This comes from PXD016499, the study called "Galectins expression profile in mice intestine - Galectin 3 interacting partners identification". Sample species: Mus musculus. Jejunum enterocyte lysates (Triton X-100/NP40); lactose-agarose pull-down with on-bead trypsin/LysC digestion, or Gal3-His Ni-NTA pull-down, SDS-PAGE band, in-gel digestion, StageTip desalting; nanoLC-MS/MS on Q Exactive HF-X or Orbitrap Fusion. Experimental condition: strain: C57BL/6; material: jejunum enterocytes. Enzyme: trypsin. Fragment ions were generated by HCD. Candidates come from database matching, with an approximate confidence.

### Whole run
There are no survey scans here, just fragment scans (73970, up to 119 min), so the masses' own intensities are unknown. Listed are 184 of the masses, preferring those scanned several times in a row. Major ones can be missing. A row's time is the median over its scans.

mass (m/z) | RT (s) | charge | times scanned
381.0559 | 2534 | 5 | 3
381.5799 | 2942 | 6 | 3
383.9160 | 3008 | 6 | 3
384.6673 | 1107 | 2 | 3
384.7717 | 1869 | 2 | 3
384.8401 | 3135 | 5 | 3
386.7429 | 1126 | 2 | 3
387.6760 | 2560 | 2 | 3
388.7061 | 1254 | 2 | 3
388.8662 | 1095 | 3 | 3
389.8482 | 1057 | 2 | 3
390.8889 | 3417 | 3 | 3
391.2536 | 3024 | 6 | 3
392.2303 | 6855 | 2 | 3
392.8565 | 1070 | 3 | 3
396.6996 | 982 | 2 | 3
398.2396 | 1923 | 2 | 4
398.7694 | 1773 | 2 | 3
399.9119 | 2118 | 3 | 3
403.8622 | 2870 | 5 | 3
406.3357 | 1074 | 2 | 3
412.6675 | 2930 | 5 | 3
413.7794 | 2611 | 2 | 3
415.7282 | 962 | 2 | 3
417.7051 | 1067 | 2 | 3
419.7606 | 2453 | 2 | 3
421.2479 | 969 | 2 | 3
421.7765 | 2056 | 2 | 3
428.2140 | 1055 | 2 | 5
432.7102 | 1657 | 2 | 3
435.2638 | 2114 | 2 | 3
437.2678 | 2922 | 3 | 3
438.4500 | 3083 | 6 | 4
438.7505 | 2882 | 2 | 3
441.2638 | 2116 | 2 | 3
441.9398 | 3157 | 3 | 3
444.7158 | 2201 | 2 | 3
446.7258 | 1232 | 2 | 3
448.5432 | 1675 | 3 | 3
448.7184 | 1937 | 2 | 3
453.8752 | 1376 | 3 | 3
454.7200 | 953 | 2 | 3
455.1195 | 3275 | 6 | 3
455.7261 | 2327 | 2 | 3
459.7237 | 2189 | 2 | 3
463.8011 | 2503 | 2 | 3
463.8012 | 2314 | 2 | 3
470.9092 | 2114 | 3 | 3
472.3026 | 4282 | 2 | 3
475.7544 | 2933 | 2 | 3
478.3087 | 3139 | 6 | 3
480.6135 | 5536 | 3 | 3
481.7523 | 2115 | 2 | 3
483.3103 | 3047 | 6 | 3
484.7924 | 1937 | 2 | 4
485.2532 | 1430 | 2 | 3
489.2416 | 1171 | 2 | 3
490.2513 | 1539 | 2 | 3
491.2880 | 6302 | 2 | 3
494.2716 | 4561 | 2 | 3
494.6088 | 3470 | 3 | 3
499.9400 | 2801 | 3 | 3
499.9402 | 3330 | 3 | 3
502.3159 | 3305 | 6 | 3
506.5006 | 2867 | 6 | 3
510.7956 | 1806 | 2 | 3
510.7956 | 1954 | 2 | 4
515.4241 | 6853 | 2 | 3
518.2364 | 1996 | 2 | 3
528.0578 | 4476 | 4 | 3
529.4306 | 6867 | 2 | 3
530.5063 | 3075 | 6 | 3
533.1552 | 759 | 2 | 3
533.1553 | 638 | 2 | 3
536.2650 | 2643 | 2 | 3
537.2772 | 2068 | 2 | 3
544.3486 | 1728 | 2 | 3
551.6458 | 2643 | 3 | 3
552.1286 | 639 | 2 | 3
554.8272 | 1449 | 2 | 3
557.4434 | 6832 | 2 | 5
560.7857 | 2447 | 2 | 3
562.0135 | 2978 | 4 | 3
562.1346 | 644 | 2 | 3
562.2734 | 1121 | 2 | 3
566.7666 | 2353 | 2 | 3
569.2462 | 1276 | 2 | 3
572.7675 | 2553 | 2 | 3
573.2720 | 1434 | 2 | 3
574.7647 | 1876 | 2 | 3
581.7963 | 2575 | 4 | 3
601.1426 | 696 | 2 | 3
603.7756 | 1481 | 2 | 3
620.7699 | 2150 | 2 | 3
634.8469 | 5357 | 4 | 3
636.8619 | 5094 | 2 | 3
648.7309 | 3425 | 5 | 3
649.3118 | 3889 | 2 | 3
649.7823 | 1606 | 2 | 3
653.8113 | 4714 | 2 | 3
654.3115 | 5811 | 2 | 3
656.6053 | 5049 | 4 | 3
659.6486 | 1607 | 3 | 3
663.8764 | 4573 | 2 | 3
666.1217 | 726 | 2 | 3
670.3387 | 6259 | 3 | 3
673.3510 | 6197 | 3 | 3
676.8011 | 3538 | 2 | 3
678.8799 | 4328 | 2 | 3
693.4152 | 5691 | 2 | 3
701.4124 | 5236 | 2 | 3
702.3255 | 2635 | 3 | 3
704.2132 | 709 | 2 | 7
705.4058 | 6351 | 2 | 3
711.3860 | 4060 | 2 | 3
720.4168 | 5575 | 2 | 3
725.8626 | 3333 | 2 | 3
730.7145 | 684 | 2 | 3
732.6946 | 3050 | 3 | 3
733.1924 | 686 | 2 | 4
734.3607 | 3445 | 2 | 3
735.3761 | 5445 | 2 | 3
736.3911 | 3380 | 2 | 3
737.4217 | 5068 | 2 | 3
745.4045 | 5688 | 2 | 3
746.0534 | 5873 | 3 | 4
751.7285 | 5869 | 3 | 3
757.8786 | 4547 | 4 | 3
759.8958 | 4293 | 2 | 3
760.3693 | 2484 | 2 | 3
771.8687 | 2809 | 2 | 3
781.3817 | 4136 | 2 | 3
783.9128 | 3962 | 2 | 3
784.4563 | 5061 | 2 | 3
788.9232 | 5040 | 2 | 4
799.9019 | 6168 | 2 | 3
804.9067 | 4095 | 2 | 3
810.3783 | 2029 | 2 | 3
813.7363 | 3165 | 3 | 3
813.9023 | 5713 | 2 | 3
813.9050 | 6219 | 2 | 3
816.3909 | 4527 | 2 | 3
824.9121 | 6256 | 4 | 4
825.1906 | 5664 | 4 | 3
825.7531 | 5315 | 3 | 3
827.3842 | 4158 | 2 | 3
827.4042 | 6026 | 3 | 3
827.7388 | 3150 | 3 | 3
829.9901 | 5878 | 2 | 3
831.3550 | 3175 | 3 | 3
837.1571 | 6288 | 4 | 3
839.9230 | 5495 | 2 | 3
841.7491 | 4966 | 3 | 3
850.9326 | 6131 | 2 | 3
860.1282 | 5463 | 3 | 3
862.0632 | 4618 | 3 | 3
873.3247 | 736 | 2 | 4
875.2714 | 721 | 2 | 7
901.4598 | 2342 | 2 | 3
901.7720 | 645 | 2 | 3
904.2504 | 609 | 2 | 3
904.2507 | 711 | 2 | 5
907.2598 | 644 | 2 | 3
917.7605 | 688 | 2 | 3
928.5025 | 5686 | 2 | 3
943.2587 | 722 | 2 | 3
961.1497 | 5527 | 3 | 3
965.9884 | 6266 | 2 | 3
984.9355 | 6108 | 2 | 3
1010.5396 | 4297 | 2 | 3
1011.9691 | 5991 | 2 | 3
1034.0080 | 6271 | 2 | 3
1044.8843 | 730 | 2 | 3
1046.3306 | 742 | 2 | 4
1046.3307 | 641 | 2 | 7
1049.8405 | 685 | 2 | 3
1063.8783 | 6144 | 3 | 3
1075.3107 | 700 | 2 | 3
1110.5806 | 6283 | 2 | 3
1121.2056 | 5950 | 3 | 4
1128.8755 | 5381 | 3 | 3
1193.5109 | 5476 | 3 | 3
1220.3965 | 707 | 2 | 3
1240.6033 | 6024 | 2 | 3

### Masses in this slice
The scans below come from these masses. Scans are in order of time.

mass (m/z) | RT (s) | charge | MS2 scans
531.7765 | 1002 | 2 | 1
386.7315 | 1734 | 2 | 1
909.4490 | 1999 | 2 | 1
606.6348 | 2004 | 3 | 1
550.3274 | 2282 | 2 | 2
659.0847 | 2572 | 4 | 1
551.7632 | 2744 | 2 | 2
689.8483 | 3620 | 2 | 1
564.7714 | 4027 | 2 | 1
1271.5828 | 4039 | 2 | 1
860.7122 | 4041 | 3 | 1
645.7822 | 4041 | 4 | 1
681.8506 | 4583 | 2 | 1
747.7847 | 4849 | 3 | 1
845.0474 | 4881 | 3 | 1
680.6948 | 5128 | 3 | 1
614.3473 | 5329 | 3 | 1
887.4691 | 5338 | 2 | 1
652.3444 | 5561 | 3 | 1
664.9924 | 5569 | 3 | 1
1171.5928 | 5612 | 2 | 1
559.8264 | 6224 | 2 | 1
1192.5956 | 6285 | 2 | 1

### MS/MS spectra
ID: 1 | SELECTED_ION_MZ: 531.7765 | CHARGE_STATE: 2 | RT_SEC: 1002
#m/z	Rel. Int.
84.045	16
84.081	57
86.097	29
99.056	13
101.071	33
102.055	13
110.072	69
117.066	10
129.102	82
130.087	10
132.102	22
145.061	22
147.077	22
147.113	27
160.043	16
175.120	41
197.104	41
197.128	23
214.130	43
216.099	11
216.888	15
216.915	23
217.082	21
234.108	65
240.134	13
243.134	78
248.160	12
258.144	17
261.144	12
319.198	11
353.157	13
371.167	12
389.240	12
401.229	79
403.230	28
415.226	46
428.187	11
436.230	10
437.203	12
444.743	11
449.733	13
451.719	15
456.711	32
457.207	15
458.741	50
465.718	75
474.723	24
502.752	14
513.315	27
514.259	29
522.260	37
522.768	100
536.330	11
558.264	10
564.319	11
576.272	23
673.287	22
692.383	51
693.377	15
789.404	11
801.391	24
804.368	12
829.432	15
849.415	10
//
Interpreted peaks: 147.077 -> y1 +Q, 234.108 -> y2 +S, 371.167 -> y3 +H, 428.187 -> y4 +G, 849.415 -> y9, 214.130 -> b2 +GR, 564.319 -> b6, 692.383 -> b8 +AG, 829.432 -> b9 +H, 415.226 -> b9++, 458.741 -> b10++ +S, 216.099 -> y2-H2O, 217.082 -> y2-NH3, 353.157 -> y3-H2O, 197.104 -> b2-NH3, 449.733 -> b10-H2O++, 536.330 -> a6, 522.768 -> parent-H2O++, 84.045 -> imm Q-NH3, 101.071 -> imm Q, 110.072 -> imm H
Call: GRPGPVAGHSQ 99%

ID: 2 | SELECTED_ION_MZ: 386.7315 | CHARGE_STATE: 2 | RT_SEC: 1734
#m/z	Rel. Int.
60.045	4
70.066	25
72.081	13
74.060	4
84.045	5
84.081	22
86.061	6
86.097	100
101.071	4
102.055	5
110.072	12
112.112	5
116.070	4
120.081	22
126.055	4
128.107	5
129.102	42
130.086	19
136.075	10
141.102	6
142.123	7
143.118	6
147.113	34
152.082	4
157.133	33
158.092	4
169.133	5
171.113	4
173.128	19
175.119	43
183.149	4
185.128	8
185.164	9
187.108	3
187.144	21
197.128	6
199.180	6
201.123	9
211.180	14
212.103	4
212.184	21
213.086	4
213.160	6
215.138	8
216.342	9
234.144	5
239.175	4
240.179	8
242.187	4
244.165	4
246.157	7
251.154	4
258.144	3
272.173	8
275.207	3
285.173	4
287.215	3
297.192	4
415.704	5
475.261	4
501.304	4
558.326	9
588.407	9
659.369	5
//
Interpreted peaks: 147.113 -> y1 +K, 234.144 -> y2 +S, 501.304 -> y5 +PGL, 251.154 -> y5++, 558.326 -> y6 +G, 659.369 -> y7 +T, 215.138 -> b2 +LT, 129.102 -> y1-H2O, 130.086 -> y1-NH3, 197.128 -> b2-H2O, 187.144 -> a2, 244.165 -> a3, 212.103 -> internal GPG, 258.144 -> internal GLS, 60.045 -> imm S, 70.066 -> imm P, 74.060 -> imm T, 84.081 -> imm K-NH3, 86.097 -> imm L/I
Call: LTGPGLSK 99%

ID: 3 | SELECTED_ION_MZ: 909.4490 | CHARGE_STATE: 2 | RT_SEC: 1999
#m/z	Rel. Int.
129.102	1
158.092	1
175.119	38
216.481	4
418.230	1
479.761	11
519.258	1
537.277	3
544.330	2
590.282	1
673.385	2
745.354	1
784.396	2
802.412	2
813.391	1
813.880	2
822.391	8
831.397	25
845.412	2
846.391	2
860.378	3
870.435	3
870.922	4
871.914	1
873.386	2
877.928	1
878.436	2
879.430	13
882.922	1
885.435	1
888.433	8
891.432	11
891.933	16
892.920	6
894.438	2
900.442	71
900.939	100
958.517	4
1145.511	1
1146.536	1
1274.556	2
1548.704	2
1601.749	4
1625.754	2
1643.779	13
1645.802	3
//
Interpreted peaks: 175.119 -> y1 +R, 544.330 -> y4 +NVR, 802.412 -> y6 +EE, 958.517 -> y7 +R, 479.761 -> y7++, 537.277 -> y8++ +D, 519.258 -> b5, 745.354 -> b7 +PE, 860.378 -> b8 +D, 1145.511 -> b10 +RE, 1274.556 -> b11 +E, 1643.779 -> b14 +NVR, 822.391 -> b14++, 158.092 -> y1-NH3, 784.396 -> y6-H2O, 1625.754 -> b14-H2O, 813.391 -> b14-H2O++, 813.880 -> b14-NH3++, 900.442 -> parent-H2O++, 900.939 -> parent-NH3++
Call: NLGFSPEDREENVRR 99%

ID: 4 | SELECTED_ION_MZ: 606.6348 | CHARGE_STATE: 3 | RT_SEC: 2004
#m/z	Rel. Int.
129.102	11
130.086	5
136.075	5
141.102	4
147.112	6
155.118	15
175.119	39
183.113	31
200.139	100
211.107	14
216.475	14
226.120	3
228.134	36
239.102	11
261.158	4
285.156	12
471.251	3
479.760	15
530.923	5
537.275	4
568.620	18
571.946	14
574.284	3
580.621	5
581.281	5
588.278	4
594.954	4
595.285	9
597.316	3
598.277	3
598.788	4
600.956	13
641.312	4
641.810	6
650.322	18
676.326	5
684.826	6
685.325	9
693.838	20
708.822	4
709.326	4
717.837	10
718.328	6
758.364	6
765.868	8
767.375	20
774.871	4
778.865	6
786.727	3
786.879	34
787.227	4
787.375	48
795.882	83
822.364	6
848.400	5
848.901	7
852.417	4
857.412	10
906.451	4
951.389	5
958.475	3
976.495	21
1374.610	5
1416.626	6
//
Same neutral mass as scan 3, in a different charge state and at about the same time. The peaks in common include scan 3's y1, y7++ and y8++.
Interpreted peaks: 175.119 -> y1 +R, 479.760 -> y7++, 537.275 -> y8++ +D, 650.322 -> y10++ +PE, 693.838 -> y11++ +S, 767.375 -> y12++ +F, 795.882 -> y13++ +G, 530.923 -> y13+++, 852.417 -> y14++ +L, 568.620 -> y14+++, 228.134 -> b2 +NL, 285.156 -> b3 +G, 471.251 -> y7-NH3++, 641.312 -> y10-H2O++, 641.810 -> y10-NH3++, 684.826 -> y11-H2O++, 685.325 -> y11-NH3++, 758.364 -> y12-H2O++, 786.879 -> y13-H2O++, 787.375 -> y13-NH3++, 211.107 -> b2-NH3, 200.139 -> a2, 600.956 -> parent-NH3+++
Call: NLGFSPEDREENVRR 99%

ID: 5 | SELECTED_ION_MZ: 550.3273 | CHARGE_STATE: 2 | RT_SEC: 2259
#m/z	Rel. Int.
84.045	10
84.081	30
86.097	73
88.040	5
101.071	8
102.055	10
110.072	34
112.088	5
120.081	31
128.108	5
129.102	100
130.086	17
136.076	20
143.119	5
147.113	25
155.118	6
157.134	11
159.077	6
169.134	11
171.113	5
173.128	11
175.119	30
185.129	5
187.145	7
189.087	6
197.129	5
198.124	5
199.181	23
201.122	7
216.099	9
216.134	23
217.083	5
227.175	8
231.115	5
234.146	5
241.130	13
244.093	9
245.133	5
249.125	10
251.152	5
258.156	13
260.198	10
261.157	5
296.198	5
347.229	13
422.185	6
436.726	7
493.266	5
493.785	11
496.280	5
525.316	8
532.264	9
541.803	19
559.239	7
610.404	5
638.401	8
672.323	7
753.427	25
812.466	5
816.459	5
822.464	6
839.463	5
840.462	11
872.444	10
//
Interpreted peaks: 260.198 -> y2 +KL, 347.229 -> y3 +S, 258.156 -> b2 +TR, 525.316 -> b5 +PGL, 638.401 -> b6 +I, 753.427 -> b7 +D, 840.462 -> b8 +S, 241.130 -> b2-NH3, 610.404 -> a6, 812.466 -> a8, 496.280 -> internal PGLID, 84.081 -> imm K-NH3, 86.097 -> imm L/I, 88.040 -> imm D, 112.088 -> imm R-NH3
Call: TRPGLIDSKL 99%

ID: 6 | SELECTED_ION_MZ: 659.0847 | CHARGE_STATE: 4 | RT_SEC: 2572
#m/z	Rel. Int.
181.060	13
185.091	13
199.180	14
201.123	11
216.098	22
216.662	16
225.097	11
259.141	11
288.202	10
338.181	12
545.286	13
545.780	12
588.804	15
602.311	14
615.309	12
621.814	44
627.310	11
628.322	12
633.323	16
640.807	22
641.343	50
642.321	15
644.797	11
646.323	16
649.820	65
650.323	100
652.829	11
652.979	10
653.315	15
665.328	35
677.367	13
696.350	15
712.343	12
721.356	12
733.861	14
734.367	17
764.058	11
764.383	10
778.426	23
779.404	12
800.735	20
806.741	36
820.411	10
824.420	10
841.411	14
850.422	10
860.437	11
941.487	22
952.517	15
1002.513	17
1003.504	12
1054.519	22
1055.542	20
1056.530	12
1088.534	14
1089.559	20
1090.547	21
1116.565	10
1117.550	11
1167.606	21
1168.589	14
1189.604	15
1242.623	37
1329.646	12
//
Interpreted peaks: 677.367 -> y6, 778.426 -> y7 +T, 941.487 -> y8 +Y, 1088.534 -> y9 +F, 1242.623 -> y11 +PG, 621.814 -> y11++, 1329.646 -> y12 +S, 665.328 -> y12++, 733.861 -> y13++ +H, 806.741 -> y21+++, 216.098 -> b2 +SQ, 1054.519 -> b9, 1167.606 -> b10 +I, 652.829 -> b11++ +H, 696.350 -> b12++ +S, 652.979 -> b17+++, 764.383 -> b14-H2O++, 338.181 -> internal IHS, 653.315 -> b17+++ isotope, 734.367 -> y13++ isotope
Call: SQEEERPVVIHSPGFYTGRPGYK 90%

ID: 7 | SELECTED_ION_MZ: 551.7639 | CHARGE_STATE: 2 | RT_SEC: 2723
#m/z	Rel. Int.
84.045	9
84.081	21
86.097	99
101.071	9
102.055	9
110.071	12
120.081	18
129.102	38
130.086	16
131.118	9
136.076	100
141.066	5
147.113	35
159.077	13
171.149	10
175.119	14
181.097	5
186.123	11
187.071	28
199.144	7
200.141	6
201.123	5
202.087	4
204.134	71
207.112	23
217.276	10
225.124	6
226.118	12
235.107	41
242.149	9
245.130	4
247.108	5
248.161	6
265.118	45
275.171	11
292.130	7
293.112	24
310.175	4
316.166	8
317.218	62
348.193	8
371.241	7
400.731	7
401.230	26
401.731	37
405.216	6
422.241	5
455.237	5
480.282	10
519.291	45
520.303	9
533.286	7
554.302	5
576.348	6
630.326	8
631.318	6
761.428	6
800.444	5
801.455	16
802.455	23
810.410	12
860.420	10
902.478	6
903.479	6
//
Interpreted peaks: 147.113 -> y1 +K, 204.134 -> y2 +G, 275.171 -> y3 +A, 422.241 -> y4 +F, 519.291 -> y5 +P, 810.410 -> y7 +YQ, 293.112 -> b2 +YE, 129.102 -> y1-H2O, 130.086 -> y1-NH3, 186.123 -> y2-H2O, 405.216 -> y4-NH3, 630.326 -> y6-NH3, 265.118 -> a2, 316.166 -> internal PFA, 84.045 -> imm E-H2O, 84.081 -> imm K-NH3, 101.071 -> imm Q, 102.055 -> imm E, 120.081 -> imm F, 136.076 -> imm Y
Call: YEYQPFAGK 99%

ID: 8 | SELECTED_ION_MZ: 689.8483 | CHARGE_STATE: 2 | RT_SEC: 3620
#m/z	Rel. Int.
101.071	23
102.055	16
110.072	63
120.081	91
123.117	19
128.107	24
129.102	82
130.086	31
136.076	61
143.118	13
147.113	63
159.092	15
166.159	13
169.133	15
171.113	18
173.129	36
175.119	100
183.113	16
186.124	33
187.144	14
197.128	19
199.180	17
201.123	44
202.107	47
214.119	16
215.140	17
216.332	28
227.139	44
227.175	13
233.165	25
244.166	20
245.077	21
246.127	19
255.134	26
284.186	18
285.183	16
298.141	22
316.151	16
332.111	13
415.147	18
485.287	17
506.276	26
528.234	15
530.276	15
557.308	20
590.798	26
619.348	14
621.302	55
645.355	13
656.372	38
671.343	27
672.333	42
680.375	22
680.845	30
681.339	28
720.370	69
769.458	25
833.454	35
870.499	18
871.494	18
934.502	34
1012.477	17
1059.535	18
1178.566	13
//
Interpreted peaks: 175.119 -> y1 +R, 506.276 -> y4 +IM[+15.9949]A, 621.302 -> y5 +D, 720.370 -> y6 +V, 833.454 -> y7 +L, 934.502 -> y8 +T, 1178.566 -> y10 +DE, 201.123 -> b2 +LS, 316.151 -> b3 +D, 557.308 -> y5-CH4SO, 656.372 -> y6-CH4SO, 769.458 -> y7-CH4SO, 870.499 -> y8-CH4SO, 183.113 -> b2-H2O, 298.141 -> b3-H2O, 528.234 -> b5-H2O, 173.129 -> a2, 680.845 -> parent-H2O++, 681.339 -> parent-NH3++, 332.111 -> internal SDE, 102.055 -> imm E
Call: LSDETLVDIM[+15.9949]AR 99%

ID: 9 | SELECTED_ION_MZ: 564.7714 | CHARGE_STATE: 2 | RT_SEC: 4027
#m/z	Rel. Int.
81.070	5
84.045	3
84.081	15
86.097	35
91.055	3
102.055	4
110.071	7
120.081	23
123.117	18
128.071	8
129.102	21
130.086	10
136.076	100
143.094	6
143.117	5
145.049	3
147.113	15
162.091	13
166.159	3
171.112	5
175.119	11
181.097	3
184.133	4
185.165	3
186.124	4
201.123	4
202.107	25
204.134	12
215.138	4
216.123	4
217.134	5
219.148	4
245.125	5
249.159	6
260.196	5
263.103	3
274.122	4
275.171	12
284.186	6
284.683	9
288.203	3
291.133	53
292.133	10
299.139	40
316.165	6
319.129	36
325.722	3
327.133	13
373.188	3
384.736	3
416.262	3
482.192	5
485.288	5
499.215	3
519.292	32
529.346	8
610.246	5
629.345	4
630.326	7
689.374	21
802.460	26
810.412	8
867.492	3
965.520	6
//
Compared with scan 7, the neutral mass is about 26.01 Da heavier. Recurring here: scan 7's y1, y2, y3, y5 and y7. Shifted by that mass: that scan's b2 to 319.129.
Interpreted peaks: 147.113 -> y1 +K, 204.134 -> y2 +G, 275.171 -> y3 +A, 519.292 -> y5 +PF, 810.412 -> y7 +YQ, 319.129 -> b2 +[+26.0157]-YE, 482.192 -> b3 +Y, 610.246 -> b4 +Q, 129.102 -> y1-H2O, 130.086 -> y1-NH3, 186.124 -> y2-H2O, 630.326 -> y6-NH3, 162.091 -> a1, 291.133 -> a2, 316.165 -> internal PFA, 373.188 -> internal QPF, 84.045 -> imm E-H2O, 84.081 -> imm K-NH3, 102.055 -> imm E, 120.081 -> imm F, 136.076 -> imm Y
Call: [+26.0157]-YEYQPFAGK 90%

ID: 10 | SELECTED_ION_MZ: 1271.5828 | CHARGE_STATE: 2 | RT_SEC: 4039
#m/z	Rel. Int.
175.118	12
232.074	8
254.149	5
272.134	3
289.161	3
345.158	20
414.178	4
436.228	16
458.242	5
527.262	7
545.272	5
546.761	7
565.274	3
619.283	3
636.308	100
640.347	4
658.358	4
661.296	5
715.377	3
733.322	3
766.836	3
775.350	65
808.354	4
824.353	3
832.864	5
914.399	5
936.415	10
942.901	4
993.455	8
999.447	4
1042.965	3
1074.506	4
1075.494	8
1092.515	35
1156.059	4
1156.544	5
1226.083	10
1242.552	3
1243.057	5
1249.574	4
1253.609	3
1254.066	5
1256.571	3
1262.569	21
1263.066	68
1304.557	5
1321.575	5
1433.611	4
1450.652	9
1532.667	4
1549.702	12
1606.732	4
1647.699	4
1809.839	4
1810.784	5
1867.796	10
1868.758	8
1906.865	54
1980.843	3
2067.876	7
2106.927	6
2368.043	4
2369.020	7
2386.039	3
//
Interpreted peaks: 175.118 -> y1 +R, 289.161 -> y2 +N, 436.228 -> y3 +F, 565.274 -> y4 +E, 636.308 -> y5 +A, 808.354 -> y7 +GD, 936.415 -> y8 +Q, 1092.515 -> y9 +R, 1321.575 -> y11 +ND, 661.296 -> y11++, 1549.702 -> y13 +VE, 775.350 -> y13++, 832.864 -> y14++ +D, 914.399 -> y15++ +Y, 942.901 -> y16++ +G, 999.447 -> y17++ +L, 1042.965 -> y18++ +S, 1156.059 -> y20++ +LI, 232.074 -> b2 +AC[+57.0215], 345.158 -> b3 +L, 458.242 -> b4 +I, 545.272 -> b5 +S, 658.358 -> b6 +L, 715.377 -> b7 +G, 1450.652 -> b13, 1606.732 -> b14 +R, 1906.865 -> b17 +QGD, 2106.927 -> b19 +AE, 2368.043 -> b21 +FN, 272.134 -> y2-NH3, 619.283 -> y5-NH3, 733.322 -> y6-H2O, 1074.506 -> y9-H2O, 1075.494 -> y9-NH3, 1304.557 -> y11-NH3, 1532.667 -> y13-NH3, 766.836 -> y13-NH3++, 1647.699 -> y14-NH3, 824.353 -> y14-NH3++, 1867.796 -> y16-NH3, 1980.843 -> y17-NH3, 2067.876 -> y18-NH3, 527.262 -> b5-H2O, 640.347 -> b6-H2O, 1433.611 -> b13-NH3, 1262.569 -> parent-H2O++, 1263.066 -> parent-NH3++
Call: AC[+57.0215]LISLGYDVENDRQGDAEFNR 99%

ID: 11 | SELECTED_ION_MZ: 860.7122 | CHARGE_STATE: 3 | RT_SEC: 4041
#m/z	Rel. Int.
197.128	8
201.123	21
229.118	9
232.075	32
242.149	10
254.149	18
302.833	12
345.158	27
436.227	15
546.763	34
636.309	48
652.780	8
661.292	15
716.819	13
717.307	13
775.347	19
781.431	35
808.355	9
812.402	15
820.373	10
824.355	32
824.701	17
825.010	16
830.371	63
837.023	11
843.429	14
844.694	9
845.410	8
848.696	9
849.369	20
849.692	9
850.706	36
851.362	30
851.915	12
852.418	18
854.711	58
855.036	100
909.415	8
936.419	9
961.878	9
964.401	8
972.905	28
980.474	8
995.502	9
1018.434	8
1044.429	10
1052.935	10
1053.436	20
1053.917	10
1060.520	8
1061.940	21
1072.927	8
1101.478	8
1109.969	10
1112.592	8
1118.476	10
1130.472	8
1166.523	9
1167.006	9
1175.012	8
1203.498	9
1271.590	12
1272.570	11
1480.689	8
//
Against scan 10, this peptide measures about 37.96 Da heavier. Shared peaks include scan 10's b2, b3, y3, y5, y7, y8, y11++ and y13++. Moved by the same mass, divided by the ion's charge: scan 10's y16++ to 961.878, y17++ to 1018.434, y18++ to 1061.940.
Interpreted peaks: 436.227 -> y3 +FNR, 636.309 -> y5 +AE, 808.355 -> y7 +GD, 936.419 -> y8 +Q, 546.763 -> y9++ +R, 661.292 -> y11++ +ND, 775.347 -> y13++ +VE, 961.878 -> y16++ +GYD[+37.9559], 1018.434 -> y17++ +L, 1061.940 -> y18++ +S, 1118.476 -> y19++ +I, 1175.012 -> y20++ +L, 837.023 -> y21+++ +C[+57.0215], 232.075 -> b2 +AC[+57.0215], 345.158 -> b3 +L, 1130.472 -> b10, 972.905 -> b17++, 1072.927 -> b19++ +AE, 1203.498 -> b21++ +FN, 652.780 -> y11-NH3++, 716.819 -> y12-H2O++, 717.307 -> y12-NH3++, 1052.935 -> y18-H2O++, 1053.436 -> y18-NH3++, 1109.969 -> y19-NH3++, 1166.523 -> y20-NH3++, 964.401 -> b17-NH3++, 854.711 -> parent-H2O+++, 855.036 -> parent-NH3+++, 201.123 -> internal IS, 229.118 -> internal VE
Call: AC[+57.0215]LISLGYDVENDRQGDAEFNR + a potassium ion in place of a proton (+37.956 Da) (site open) 90%

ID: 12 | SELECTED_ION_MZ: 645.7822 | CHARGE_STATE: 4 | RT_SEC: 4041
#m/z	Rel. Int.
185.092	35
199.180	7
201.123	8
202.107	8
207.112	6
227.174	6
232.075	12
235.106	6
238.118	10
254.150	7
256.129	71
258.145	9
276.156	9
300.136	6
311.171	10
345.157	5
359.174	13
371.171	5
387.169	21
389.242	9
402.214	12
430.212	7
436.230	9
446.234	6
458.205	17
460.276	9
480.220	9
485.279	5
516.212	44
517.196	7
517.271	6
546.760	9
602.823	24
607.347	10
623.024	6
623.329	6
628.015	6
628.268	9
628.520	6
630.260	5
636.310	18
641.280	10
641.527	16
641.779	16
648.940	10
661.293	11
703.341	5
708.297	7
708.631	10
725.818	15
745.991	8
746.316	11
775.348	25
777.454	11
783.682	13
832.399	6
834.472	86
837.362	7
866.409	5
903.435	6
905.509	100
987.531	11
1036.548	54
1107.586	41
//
Interpreted peaks: 436.230 -> y3 +FNR, 636.310 -> y5 +AE, 546.760 -> y9++, 661.293 -> y11++ +ND, 725.818 -> y12++ +E, 775.348 -> y13++ +V, 708.297 -> y18+++, 745.991 -> y19+++ +I, 783.682 -> y20+++ +L, 232.075 -> b2 +AC[+57.0215], 345.157 -> b3 +L, 641.280 -> parent-H2O++++, 641.527 -> parent-NH3++++, 641.779 -> parent-NH3++++ isotope, 708.631 -> y18+++ isotope
Call: AC[+57.0215]LISLGYDVENDRQGDAEFNR plus a calcium ion in place of two protons (+37.947 Da), site not determined 40%; alternatively another sequence or form 60%

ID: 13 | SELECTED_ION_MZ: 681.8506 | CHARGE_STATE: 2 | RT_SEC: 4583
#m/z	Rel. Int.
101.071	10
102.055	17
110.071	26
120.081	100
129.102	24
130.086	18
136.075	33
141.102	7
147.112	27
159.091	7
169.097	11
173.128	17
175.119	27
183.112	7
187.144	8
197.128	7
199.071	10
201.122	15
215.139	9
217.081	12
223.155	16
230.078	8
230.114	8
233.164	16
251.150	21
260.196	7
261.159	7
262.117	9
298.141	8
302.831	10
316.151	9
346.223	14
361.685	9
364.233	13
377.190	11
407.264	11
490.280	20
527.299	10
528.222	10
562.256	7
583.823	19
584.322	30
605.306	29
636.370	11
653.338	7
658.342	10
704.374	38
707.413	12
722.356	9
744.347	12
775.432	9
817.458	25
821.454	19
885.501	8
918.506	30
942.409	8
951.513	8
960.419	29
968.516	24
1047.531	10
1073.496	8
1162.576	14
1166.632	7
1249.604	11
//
Compared with scan 8, the neutral mass is about 16.00 Da lighter. Recurring here: scan 8's b2, b3 and y1. Shifted by that mass: that scan's y4 to 490.280, y5 to 605.306, y6 to 704.374, y7 to 817.458, y8 to 918.506.
Interpreted peaks: 175.119 -> y1 +R, 490.280 -> y4 +IMA, 605.306 -> y5 +D, 704.374 -> y6 +V, 817.458 -> y7 +L, 918.506 -> y8 +T, 1162.576 -> y10 +DE, 1249.604 -> y11 +S, 201.122 -> b2 +LS, 316.151 -> b3 +D, 183.112 -> b2-H2O, 298.141 -> b3-H2O, 528.222 -> b5-H2O, 173.128 -> a2, 102.055 -> imm E
Call: LSDETLVDIMAR 99%
Likely co-fragmented peptide: HILYGC[+57.0215]SEIFNATQFIK, 3+, precursor 681.01. Ions: 147.112 -> y1, 251.150 -> b2, 260.196 -> y2, 364.233 -> b3, 407.264 -> y3, 527.299 -> b4, 636.370 -> y5, 744.347 -> b6, 821.454 -> y7, 960.419 -> b8, 968.516 -> y8

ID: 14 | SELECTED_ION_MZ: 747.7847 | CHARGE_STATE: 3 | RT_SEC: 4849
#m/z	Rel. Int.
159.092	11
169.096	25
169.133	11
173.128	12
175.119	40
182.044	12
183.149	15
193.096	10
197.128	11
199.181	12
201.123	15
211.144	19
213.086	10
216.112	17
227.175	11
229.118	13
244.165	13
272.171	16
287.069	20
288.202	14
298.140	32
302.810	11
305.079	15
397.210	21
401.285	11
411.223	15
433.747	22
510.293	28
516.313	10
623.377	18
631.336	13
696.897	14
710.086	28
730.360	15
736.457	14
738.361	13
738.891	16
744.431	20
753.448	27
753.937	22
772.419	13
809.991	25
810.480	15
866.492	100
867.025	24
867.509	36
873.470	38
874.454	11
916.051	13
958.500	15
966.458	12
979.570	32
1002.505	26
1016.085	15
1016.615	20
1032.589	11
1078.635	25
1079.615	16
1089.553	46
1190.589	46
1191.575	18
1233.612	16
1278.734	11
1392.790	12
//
Interpreted peaks: 175.119 -> y1 +R, 866.492 -> y7, 433.747 -> y7++, 979.570 -> y8 +L, 1078.635 -> y9 +V, 1278.734 -> y11 +SI, 1392.790 -> y12 +N, 696.897 -> y12++, 753.448 -> y13++ +L, 809.991 -> y14++ +I, 916.051 -> y16++ +VL, 1016.085 -> y18++ +AE, 710.086 -> y19+++ +P, 211.144 -> b2 +IP, 411.223 -> b4 +AE, 510.293 -> b5 +V, 623.377 -> b6 +L, 736.457 -> b7 +I, 744.431 -> y13-H2O++, 1032.589 -> b10-H2O, 183.149 -> a2, 298.140 -> internal PAE, 397.210 -> internal PAEV
Call: IPAEVLILNSIVLPHKELSR 99%

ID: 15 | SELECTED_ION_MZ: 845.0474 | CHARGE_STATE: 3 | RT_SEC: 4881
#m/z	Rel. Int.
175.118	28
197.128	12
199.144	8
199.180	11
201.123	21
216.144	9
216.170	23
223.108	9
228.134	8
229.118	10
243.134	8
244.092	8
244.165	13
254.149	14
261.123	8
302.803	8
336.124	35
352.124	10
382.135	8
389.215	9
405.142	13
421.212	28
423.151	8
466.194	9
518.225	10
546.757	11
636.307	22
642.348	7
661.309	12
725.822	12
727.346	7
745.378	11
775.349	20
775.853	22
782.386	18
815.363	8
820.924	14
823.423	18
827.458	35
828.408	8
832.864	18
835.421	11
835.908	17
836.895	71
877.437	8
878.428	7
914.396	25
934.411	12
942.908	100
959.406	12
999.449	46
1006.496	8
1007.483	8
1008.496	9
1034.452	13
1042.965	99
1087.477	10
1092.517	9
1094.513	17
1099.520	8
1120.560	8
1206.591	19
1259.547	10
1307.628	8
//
Against scan 10, the neutral mass is about 9.03 Da lighter. Recurring here: that scan's y5, y9, y13++, y14++, y15++, y16++, y17++ and y18++. Shifted by that mass: scan 10's b3 to 336.124.
Interpreted peaks: 175.118 -> y1 +R, 636.307 -> y5, 1092.517 -> y9, 546.757 -> y9++, 725.822 -> y12++ +END, 775.349 -> y13++ +V, 832.864 -> y14++ +D, 914.396 -> y15++ +Y, 942.908 -> y16++ +G, 999.449 -> y17++ +L, 1042.965 -> y18++ +S, 1099.520 -> y19++ +I, 336.124 -> b3 +AC[+47.9847]L, 1034.452 -> y18-NH3++, 518.225 -> b5-H2O, 201.123 -> internal IS, 229.118 -> internal VE, 244.092 -> internal EN, 775.853 -> y13++ isotope
Call: AC[+47.9847]LISLGYDVENDRQGDAEFNR 85%; alternatively another sequence or form 15%

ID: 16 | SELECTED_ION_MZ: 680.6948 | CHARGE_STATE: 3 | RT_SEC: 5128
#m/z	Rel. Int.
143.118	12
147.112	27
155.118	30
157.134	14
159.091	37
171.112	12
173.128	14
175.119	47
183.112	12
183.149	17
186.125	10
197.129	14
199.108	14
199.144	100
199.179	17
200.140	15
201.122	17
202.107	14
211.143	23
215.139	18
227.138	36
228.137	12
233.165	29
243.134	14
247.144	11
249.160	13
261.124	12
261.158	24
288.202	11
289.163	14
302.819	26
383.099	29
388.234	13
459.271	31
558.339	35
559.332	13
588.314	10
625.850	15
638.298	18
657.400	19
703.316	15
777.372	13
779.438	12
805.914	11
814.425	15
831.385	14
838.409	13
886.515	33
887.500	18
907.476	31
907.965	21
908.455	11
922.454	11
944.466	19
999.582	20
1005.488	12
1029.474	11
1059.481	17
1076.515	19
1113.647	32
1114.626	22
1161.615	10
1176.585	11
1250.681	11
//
Interpreted peaks: 175.119 -> y1 +R, 289.163 -> y3 +GG, 388.234 -> y4 +V, 459.271 -> y5 +A, 558.339 -> y6 +V, 657.400 -> y7 +V, 886.515 -> y9 +TQ, 999.582 -> y10 +I, 1113.647 -> y11 +N, 1250.681 -> y12 +H, 625.850 -> y12++, 814.425 -> y15++ +VDY, 907.476 -> y16++ +W, 227.138 -> b2 +[+26.0157]-TV, 805.914 -> y15-NH3++, 199.144 -> a2, 228.137 -> internal AVG, 159.091 -> imm W
Call: [+26.0157]-TVWVDYHNITQVVAVGGR 85%; alternatively another sequence or form 15%

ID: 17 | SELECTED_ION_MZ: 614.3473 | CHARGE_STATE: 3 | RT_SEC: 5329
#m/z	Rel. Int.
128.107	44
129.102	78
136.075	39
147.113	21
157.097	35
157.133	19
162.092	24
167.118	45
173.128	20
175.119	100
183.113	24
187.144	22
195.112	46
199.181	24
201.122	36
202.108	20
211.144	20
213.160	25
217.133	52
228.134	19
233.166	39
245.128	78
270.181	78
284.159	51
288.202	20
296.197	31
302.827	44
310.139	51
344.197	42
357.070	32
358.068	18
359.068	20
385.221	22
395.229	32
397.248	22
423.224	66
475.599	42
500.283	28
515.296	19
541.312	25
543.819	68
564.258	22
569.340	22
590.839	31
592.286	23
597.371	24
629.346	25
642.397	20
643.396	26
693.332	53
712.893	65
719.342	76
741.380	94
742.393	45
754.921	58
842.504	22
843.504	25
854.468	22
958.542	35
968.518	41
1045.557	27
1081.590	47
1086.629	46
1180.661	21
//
Interpreted peaks: 175.119 -> y1 +R, 515.296 -> y4 +KPD, 741.380 -> y6 +PE, 854.468 -> y7 +L, 968.518 -> y8 +N, 1081.590 -> y9 +L, 541.312 -> y9++, 1180.661 -> y10 +V, 590.839 -> y10++, 712.893 -> y12++ +PF, 157.097 -> b2 +GV, 270.181 -> b3 +L, 129.102 -> a2, 344.197 -> internal PFV
Call: GVLFPFVLNLPEKPDR 99%

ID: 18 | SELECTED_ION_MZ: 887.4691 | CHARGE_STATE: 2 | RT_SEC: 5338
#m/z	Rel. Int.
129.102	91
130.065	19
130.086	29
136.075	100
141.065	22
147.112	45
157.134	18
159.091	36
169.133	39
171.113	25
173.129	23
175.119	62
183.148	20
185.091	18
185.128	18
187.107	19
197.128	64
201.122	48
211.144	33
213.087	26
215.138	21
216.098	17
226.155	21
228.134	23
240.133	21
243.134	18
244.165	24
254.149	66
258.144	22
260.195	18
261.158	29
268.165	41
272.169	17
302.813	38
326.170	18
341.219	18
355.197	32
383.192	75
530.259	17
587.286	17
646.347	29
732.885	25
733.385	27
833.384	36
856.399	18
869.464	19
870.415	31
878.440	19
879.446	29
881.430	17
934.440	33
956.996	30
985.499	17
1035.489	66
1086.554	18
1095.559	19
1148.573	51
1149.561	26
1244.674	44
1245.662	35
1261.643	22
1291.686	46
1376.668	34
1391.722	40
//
Interpreted peaks: 147.112 -> y1 +K, 260.195 -> y2 +I, 1244.674 -> y11, 141.065 -> b2 +[+26.0157]-GG, 254.149 -> b3 +L, 383.192 -> b4 +E, 530.259 -> b5 +F, 587.286 -> b6 +G, 129.102 -> y1-H2O, 130.086 -> y1-NH3, 226.155 -> a3, 355.197 -> a4
Call: [+26.0157]-GGLEFGC[+57.0215]GLFISHLIK 40%; alternatively another sequence or form 60%

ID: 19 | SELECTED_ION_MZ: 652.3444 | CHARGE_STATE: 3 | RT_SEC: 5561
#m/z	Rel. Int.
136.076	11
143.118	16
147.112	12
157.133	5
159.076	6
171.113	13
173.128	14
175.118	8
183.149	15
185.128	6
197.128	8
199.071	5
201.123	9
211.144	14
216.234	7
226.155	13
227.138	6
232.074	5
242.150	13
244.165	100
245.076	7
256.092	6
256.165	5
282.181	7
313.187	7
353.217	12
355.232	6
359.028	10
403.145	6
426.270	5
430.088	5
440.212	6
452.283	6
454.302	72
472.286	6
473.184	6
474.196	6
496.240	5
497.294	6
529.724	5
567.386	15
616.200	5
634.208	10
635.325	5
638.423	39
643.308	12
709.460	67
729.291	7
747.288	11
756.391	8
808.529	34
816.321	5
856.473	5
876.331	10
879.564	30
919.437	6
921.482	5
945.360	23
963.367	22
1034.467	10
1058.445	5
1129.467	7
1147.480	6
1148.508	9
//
Interpreted peaks: 147.112 -> y1 +K, 244.165 -> y2 +P, 454.302 -> y4 +PI, 567.386 -> y5 +I, 638.423 -> y6 +A, 709.460 -> y7 +A, 355.232 -> y7++, 808.529 -> y8 +V, 879.564 -> y9 +A, 159.076 -> b2 +GT, 403.145 -> b4 +DE, 634.208 -> b6 +C[+57.0215]A, 747.288 -> b7 +I, 876.331 -> b8 +E, 963.367 -> b9 +S, 1147.480 -> b11 +IA, 226.155 -> y2-H2O, 227.138 -> y2-NH3, 256.092 -> b3-H2O, 616.200 -> b6-H2O, 729.291 -> b7-H2O, 945.360 -> b9-H2O, 1058.445 -> b10-H2O, 143.118 -> internal AV-CO, 157.133 -> internal AI-CO, 171.113 -> internal AV, 173.128 -> internal SI-CO, 183.149 -> internal IP-CO, 185.128 -> internal AI, 201.123 -> internal SI, 211.144 -> internal IP, 232.074 -> internal C[+57.0215]A, 242.150 -> internal AVA, 245.076 -> internal DE, 256.165 -> internal AAI, 282.181 -> internal AIP, 313.187 -> internal AVAA, 353.217 -> internal AAIP
Call: GTDEC[+57.0215]AIESIAVAAIPIPK 99%

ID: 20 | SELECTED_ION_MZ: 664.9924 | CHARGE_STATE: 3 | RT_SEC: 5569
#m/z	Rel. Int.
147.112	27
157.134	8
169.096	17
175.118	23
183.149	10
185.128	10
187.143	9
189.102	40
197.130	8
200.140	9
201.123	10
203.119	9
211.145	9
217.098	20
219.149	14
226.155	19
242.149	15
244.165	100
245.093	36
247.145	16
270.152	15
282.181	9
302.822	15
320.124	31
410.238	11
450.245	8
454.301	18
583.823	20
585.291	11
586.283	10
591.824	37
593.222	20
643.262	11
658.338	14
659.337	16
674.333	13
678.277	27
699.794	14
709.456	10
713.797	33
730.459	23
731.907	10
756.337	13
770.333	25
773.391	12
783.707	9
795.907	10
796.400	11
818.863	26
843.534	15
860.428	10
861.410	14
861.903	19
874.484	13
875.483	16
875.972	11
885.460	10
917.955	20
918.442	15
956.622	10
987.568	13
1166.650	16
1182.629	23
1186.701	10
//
Interpreted peaks: 147.112 -> y1 +K, 244.165 -> y2 +P, 454.301 -> y4 +PI, 709.456 -> y7 +AAI, 795.907 -> y15++, 860.428 -> y16++ +E, 917.955 -> y17++ +D, 226.155 -> y2-H2O
Call: GTDEC[+57.0215]AIESIAVAAIPIPK with a calcium ion in place of two protons (+37.947 Da) (unlocalised) 40%; alternatively another sequence or form 60%

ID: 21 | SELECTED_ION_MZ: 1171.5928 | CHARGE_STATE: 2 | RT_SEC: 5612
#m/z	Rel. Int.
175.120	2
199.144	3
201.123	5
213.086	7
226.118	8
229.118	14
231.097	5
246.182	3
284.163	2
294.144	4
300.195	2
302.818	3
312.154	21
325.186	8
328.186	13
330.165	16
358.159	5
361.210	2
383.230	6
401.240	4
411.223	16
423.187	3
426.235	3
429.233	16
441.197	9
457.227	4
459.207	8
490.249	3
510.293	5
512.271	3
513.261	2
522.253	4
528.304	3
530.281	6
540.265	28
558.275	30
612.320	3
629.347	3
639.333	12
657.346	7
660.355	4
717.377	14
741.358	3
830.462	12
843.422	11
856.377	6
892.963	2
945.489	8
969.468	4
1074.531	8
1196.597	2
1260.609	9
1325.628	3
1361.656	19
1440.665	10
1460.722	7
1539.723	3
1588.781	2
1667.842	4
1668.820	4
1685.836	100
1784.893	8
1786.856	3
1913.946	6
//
Interpreted peaks: 246.182 -> y2 +VK, 361.210 -> y3 +D, 490.249 -> y4 +E, 660.355 -> y6 +GL, 717.377 -> y7 +G, 830.462 -> y8 +I, 945.489 -> y9 +D, 1074.531 -> y10 +E, 1260.609 -> y11 +W, 1361.656 -> y12 +T, 1460.722 -> y13 +V, 1588.781 -> y14 +Q, 1685.836 -> y15 +P, 843.422 -> y15++, 1784.893 -> y16 +V, 892.963 -> y16++, 1913.946 -> y17 +E, 231.097 -> b2 +ET, 330.165 -> b3 +V, 429.233 -> b4 +V, 558.275 -> b5 +E, 657.346 -> b6 +V, 1668.820 -> y15-NH3, 213.086 -> b2-H2O, 312.154 -> b3-H2O, 411.223 -> b4-H2O, 540.265 -> b5-H2O, 639.333 -> b6-H2O, 401.240 -> a4, 530.281 -> a5, 629.347 -> a6, 199.144 -> internal VV, 201.123 -> internal TV, 226.118 -> internal PQ, 229.118 -> internal VE, 325.186 -> internal VPQ, 328.186 -> internal VVE, 358.159 -> internal EDI, 426.235 -> internal PQVT, 457.227 -> internal LEDV, 741.358 -> internal PQVTWE
Call: ETVVEVPQVTWEDIGGLEDVK 99%

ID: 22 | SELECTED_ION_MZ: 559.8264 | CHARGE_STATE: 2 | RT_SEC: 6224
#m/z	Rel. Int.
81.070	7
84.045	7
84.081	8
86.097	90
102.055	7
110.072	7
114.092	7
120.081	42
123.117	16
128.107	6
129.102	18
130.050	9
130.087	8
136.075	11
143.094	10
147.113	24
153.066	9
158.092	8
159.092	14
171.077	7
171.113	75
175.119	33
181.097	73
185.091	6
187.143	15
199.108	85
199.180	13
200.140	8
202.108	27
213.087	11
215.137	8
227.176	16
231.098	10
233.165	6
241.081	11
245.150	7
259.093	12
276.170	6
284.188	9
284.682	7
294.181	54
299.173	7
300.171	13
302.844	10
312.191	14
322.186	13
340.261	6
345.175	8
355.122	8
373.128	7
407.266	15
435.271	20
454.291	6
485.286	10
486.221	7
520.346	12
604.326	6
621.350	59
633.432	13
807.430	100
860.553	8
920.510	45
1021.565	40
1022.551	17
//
Interpreted peaks: -
Call: unassigned

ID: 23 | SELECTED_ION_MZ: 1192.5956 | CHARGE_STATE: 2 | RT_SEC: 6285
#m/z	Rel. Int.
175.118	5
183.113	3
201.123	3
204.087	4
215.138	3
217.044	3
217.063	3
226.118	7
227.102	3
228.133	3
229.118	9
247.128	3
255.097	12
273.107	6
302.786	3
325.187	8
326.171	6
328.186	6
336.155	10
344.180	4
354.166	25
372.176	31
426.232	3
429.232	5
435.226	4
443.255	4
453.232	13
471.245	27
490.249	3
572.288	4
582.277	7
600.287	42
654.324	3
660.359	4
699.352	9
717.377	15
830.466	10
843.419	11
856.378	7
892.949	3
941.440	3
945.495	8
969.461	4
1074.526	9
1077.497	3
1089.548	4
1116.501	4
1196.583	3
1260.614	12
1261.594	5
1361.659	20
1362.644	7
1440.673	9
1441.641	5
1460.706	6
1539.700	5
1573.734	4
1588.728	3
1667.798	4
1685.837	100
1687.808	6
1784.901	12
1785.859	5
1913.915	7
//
Relative to scan 21, this peptide measures about 42.01 Da heavier. Recurring here: that scan's y11, y12, y13, y15, y15++, y16, y16++ and y17. Shifted by that mass: that scan's b2 to 273.107, b3 to 372.176, b4 to 471.245, b5 to 600.287, b6 to 699.352.
Interpreted peaks: 490.249 -> y4, 660.359 -> y6 +GL, 717.377 -> y7 +G, 830.466 -> y8 +I, 945.495 -> y9 +D, 1074.526 -> y10 +E, 1260.614 -> y11 +W, 1361.659 -> y12 +T, 1460.706 -> y13 +V, 1685.837 -> y15 +PQ, 843.419 -> y15++, 1784.901 -> y16 +V, 892.949 -> y16++, 1913.915 -> y17 +E, 273.107 -> b2 +[+42.0106]-ET, 372.176 -> b3 +V, 471.245 -> b4 +V, 600.287 -> b5 +E, 699.352 -> b6 +V, 1667.798 -> b14, 255.097 -> b2-H2O, 354.166 -> b3-H2O, 453.232 -> b4-H2O, 582.277 -> b5-H2O, 344.180 -> a3, 572.288 -> a5, 183.113 -> internal TV-H2O, 201.123 -> internal TV, 226.118 -> internal PQ, 228.133 -> internal QV, 229.118 -> internal VE, 325.187 -> internal VPQ, 326.171 -> internal EVP, 328.186 -> internal VVE, 426.232 -> internal PQVT, 429.232 -> internal TVVE
Call: [+42.0106]-ETVVEVPQVTWEDIGGLEDVK 85%; alternatively another sequence or form 15%

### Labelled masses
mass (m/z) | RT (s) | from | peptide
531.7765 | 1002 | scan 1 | GRPGPVAGHSQ
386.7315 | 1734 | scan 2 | LTGPGLSK
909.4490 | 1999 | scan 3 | NLGFSPEDREENVRR
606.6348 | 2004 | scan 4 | NLGFSPEDREENVRR
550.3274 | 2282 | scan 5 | TRPGLIDSKL
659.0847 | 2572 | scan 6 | SQEEERPVVIHSPGFYTGRPGYK
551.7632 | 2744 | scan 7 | YEYQPFAGK
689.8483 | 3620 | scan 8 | LSDETLVDIM[+15.9949]AR
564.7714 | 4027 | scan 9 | [+26.0157]-YEYQPFAGK
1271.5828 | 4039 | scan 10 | AC[+57.0215]LISLGYDVENDRQGDAEFNR
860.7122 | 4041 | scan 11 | AC[+57.0215]LISLGYDVENDRQGDAEFNR, carrying a potassium ion in place of a proton (+37.956 Da) at an undetermined site
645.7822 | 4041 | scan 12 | AC[+57.0215]LISLGYDVENDRQGDAEFNR, carrying a calcium ion in place of two protons (+37.947 Da) at an undetermined site (only a guess)
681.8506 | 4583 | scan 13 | LSDETLVDIMAR
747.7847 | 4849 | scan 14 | IPAEVLILNSIVLPHKELSR
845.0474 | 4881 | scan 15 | AC[+47.9847]LISLGYDVENDRQGDAEFNR
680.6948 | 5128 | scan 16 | [+26.0157]-TVWVDYHNITQVVAVGGR
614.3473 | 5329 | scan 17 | GVLFPFVLNLPEKPDR
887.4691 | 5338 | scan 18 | [+26.0157]-GGLEFGC[+57.0215]GLFISHLIK (only a guess)
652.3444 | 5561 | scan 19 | GTDEC[+57.0215]AIESIAVAAIPIPK
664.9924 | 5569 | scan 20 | GTDEC[+57.0215]AIESIAVAAIPIPK + a calcium ion in place of two protons (+37.947 Da) (site open) (only a guess)
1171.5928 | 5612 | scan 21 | ETVVEVPQVTWEDIGGLEDVK
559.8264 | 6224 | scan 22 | not assigned
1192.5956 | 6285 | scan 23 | [+42.0106]-ETVVEVPQVTWEDIGGLEDVK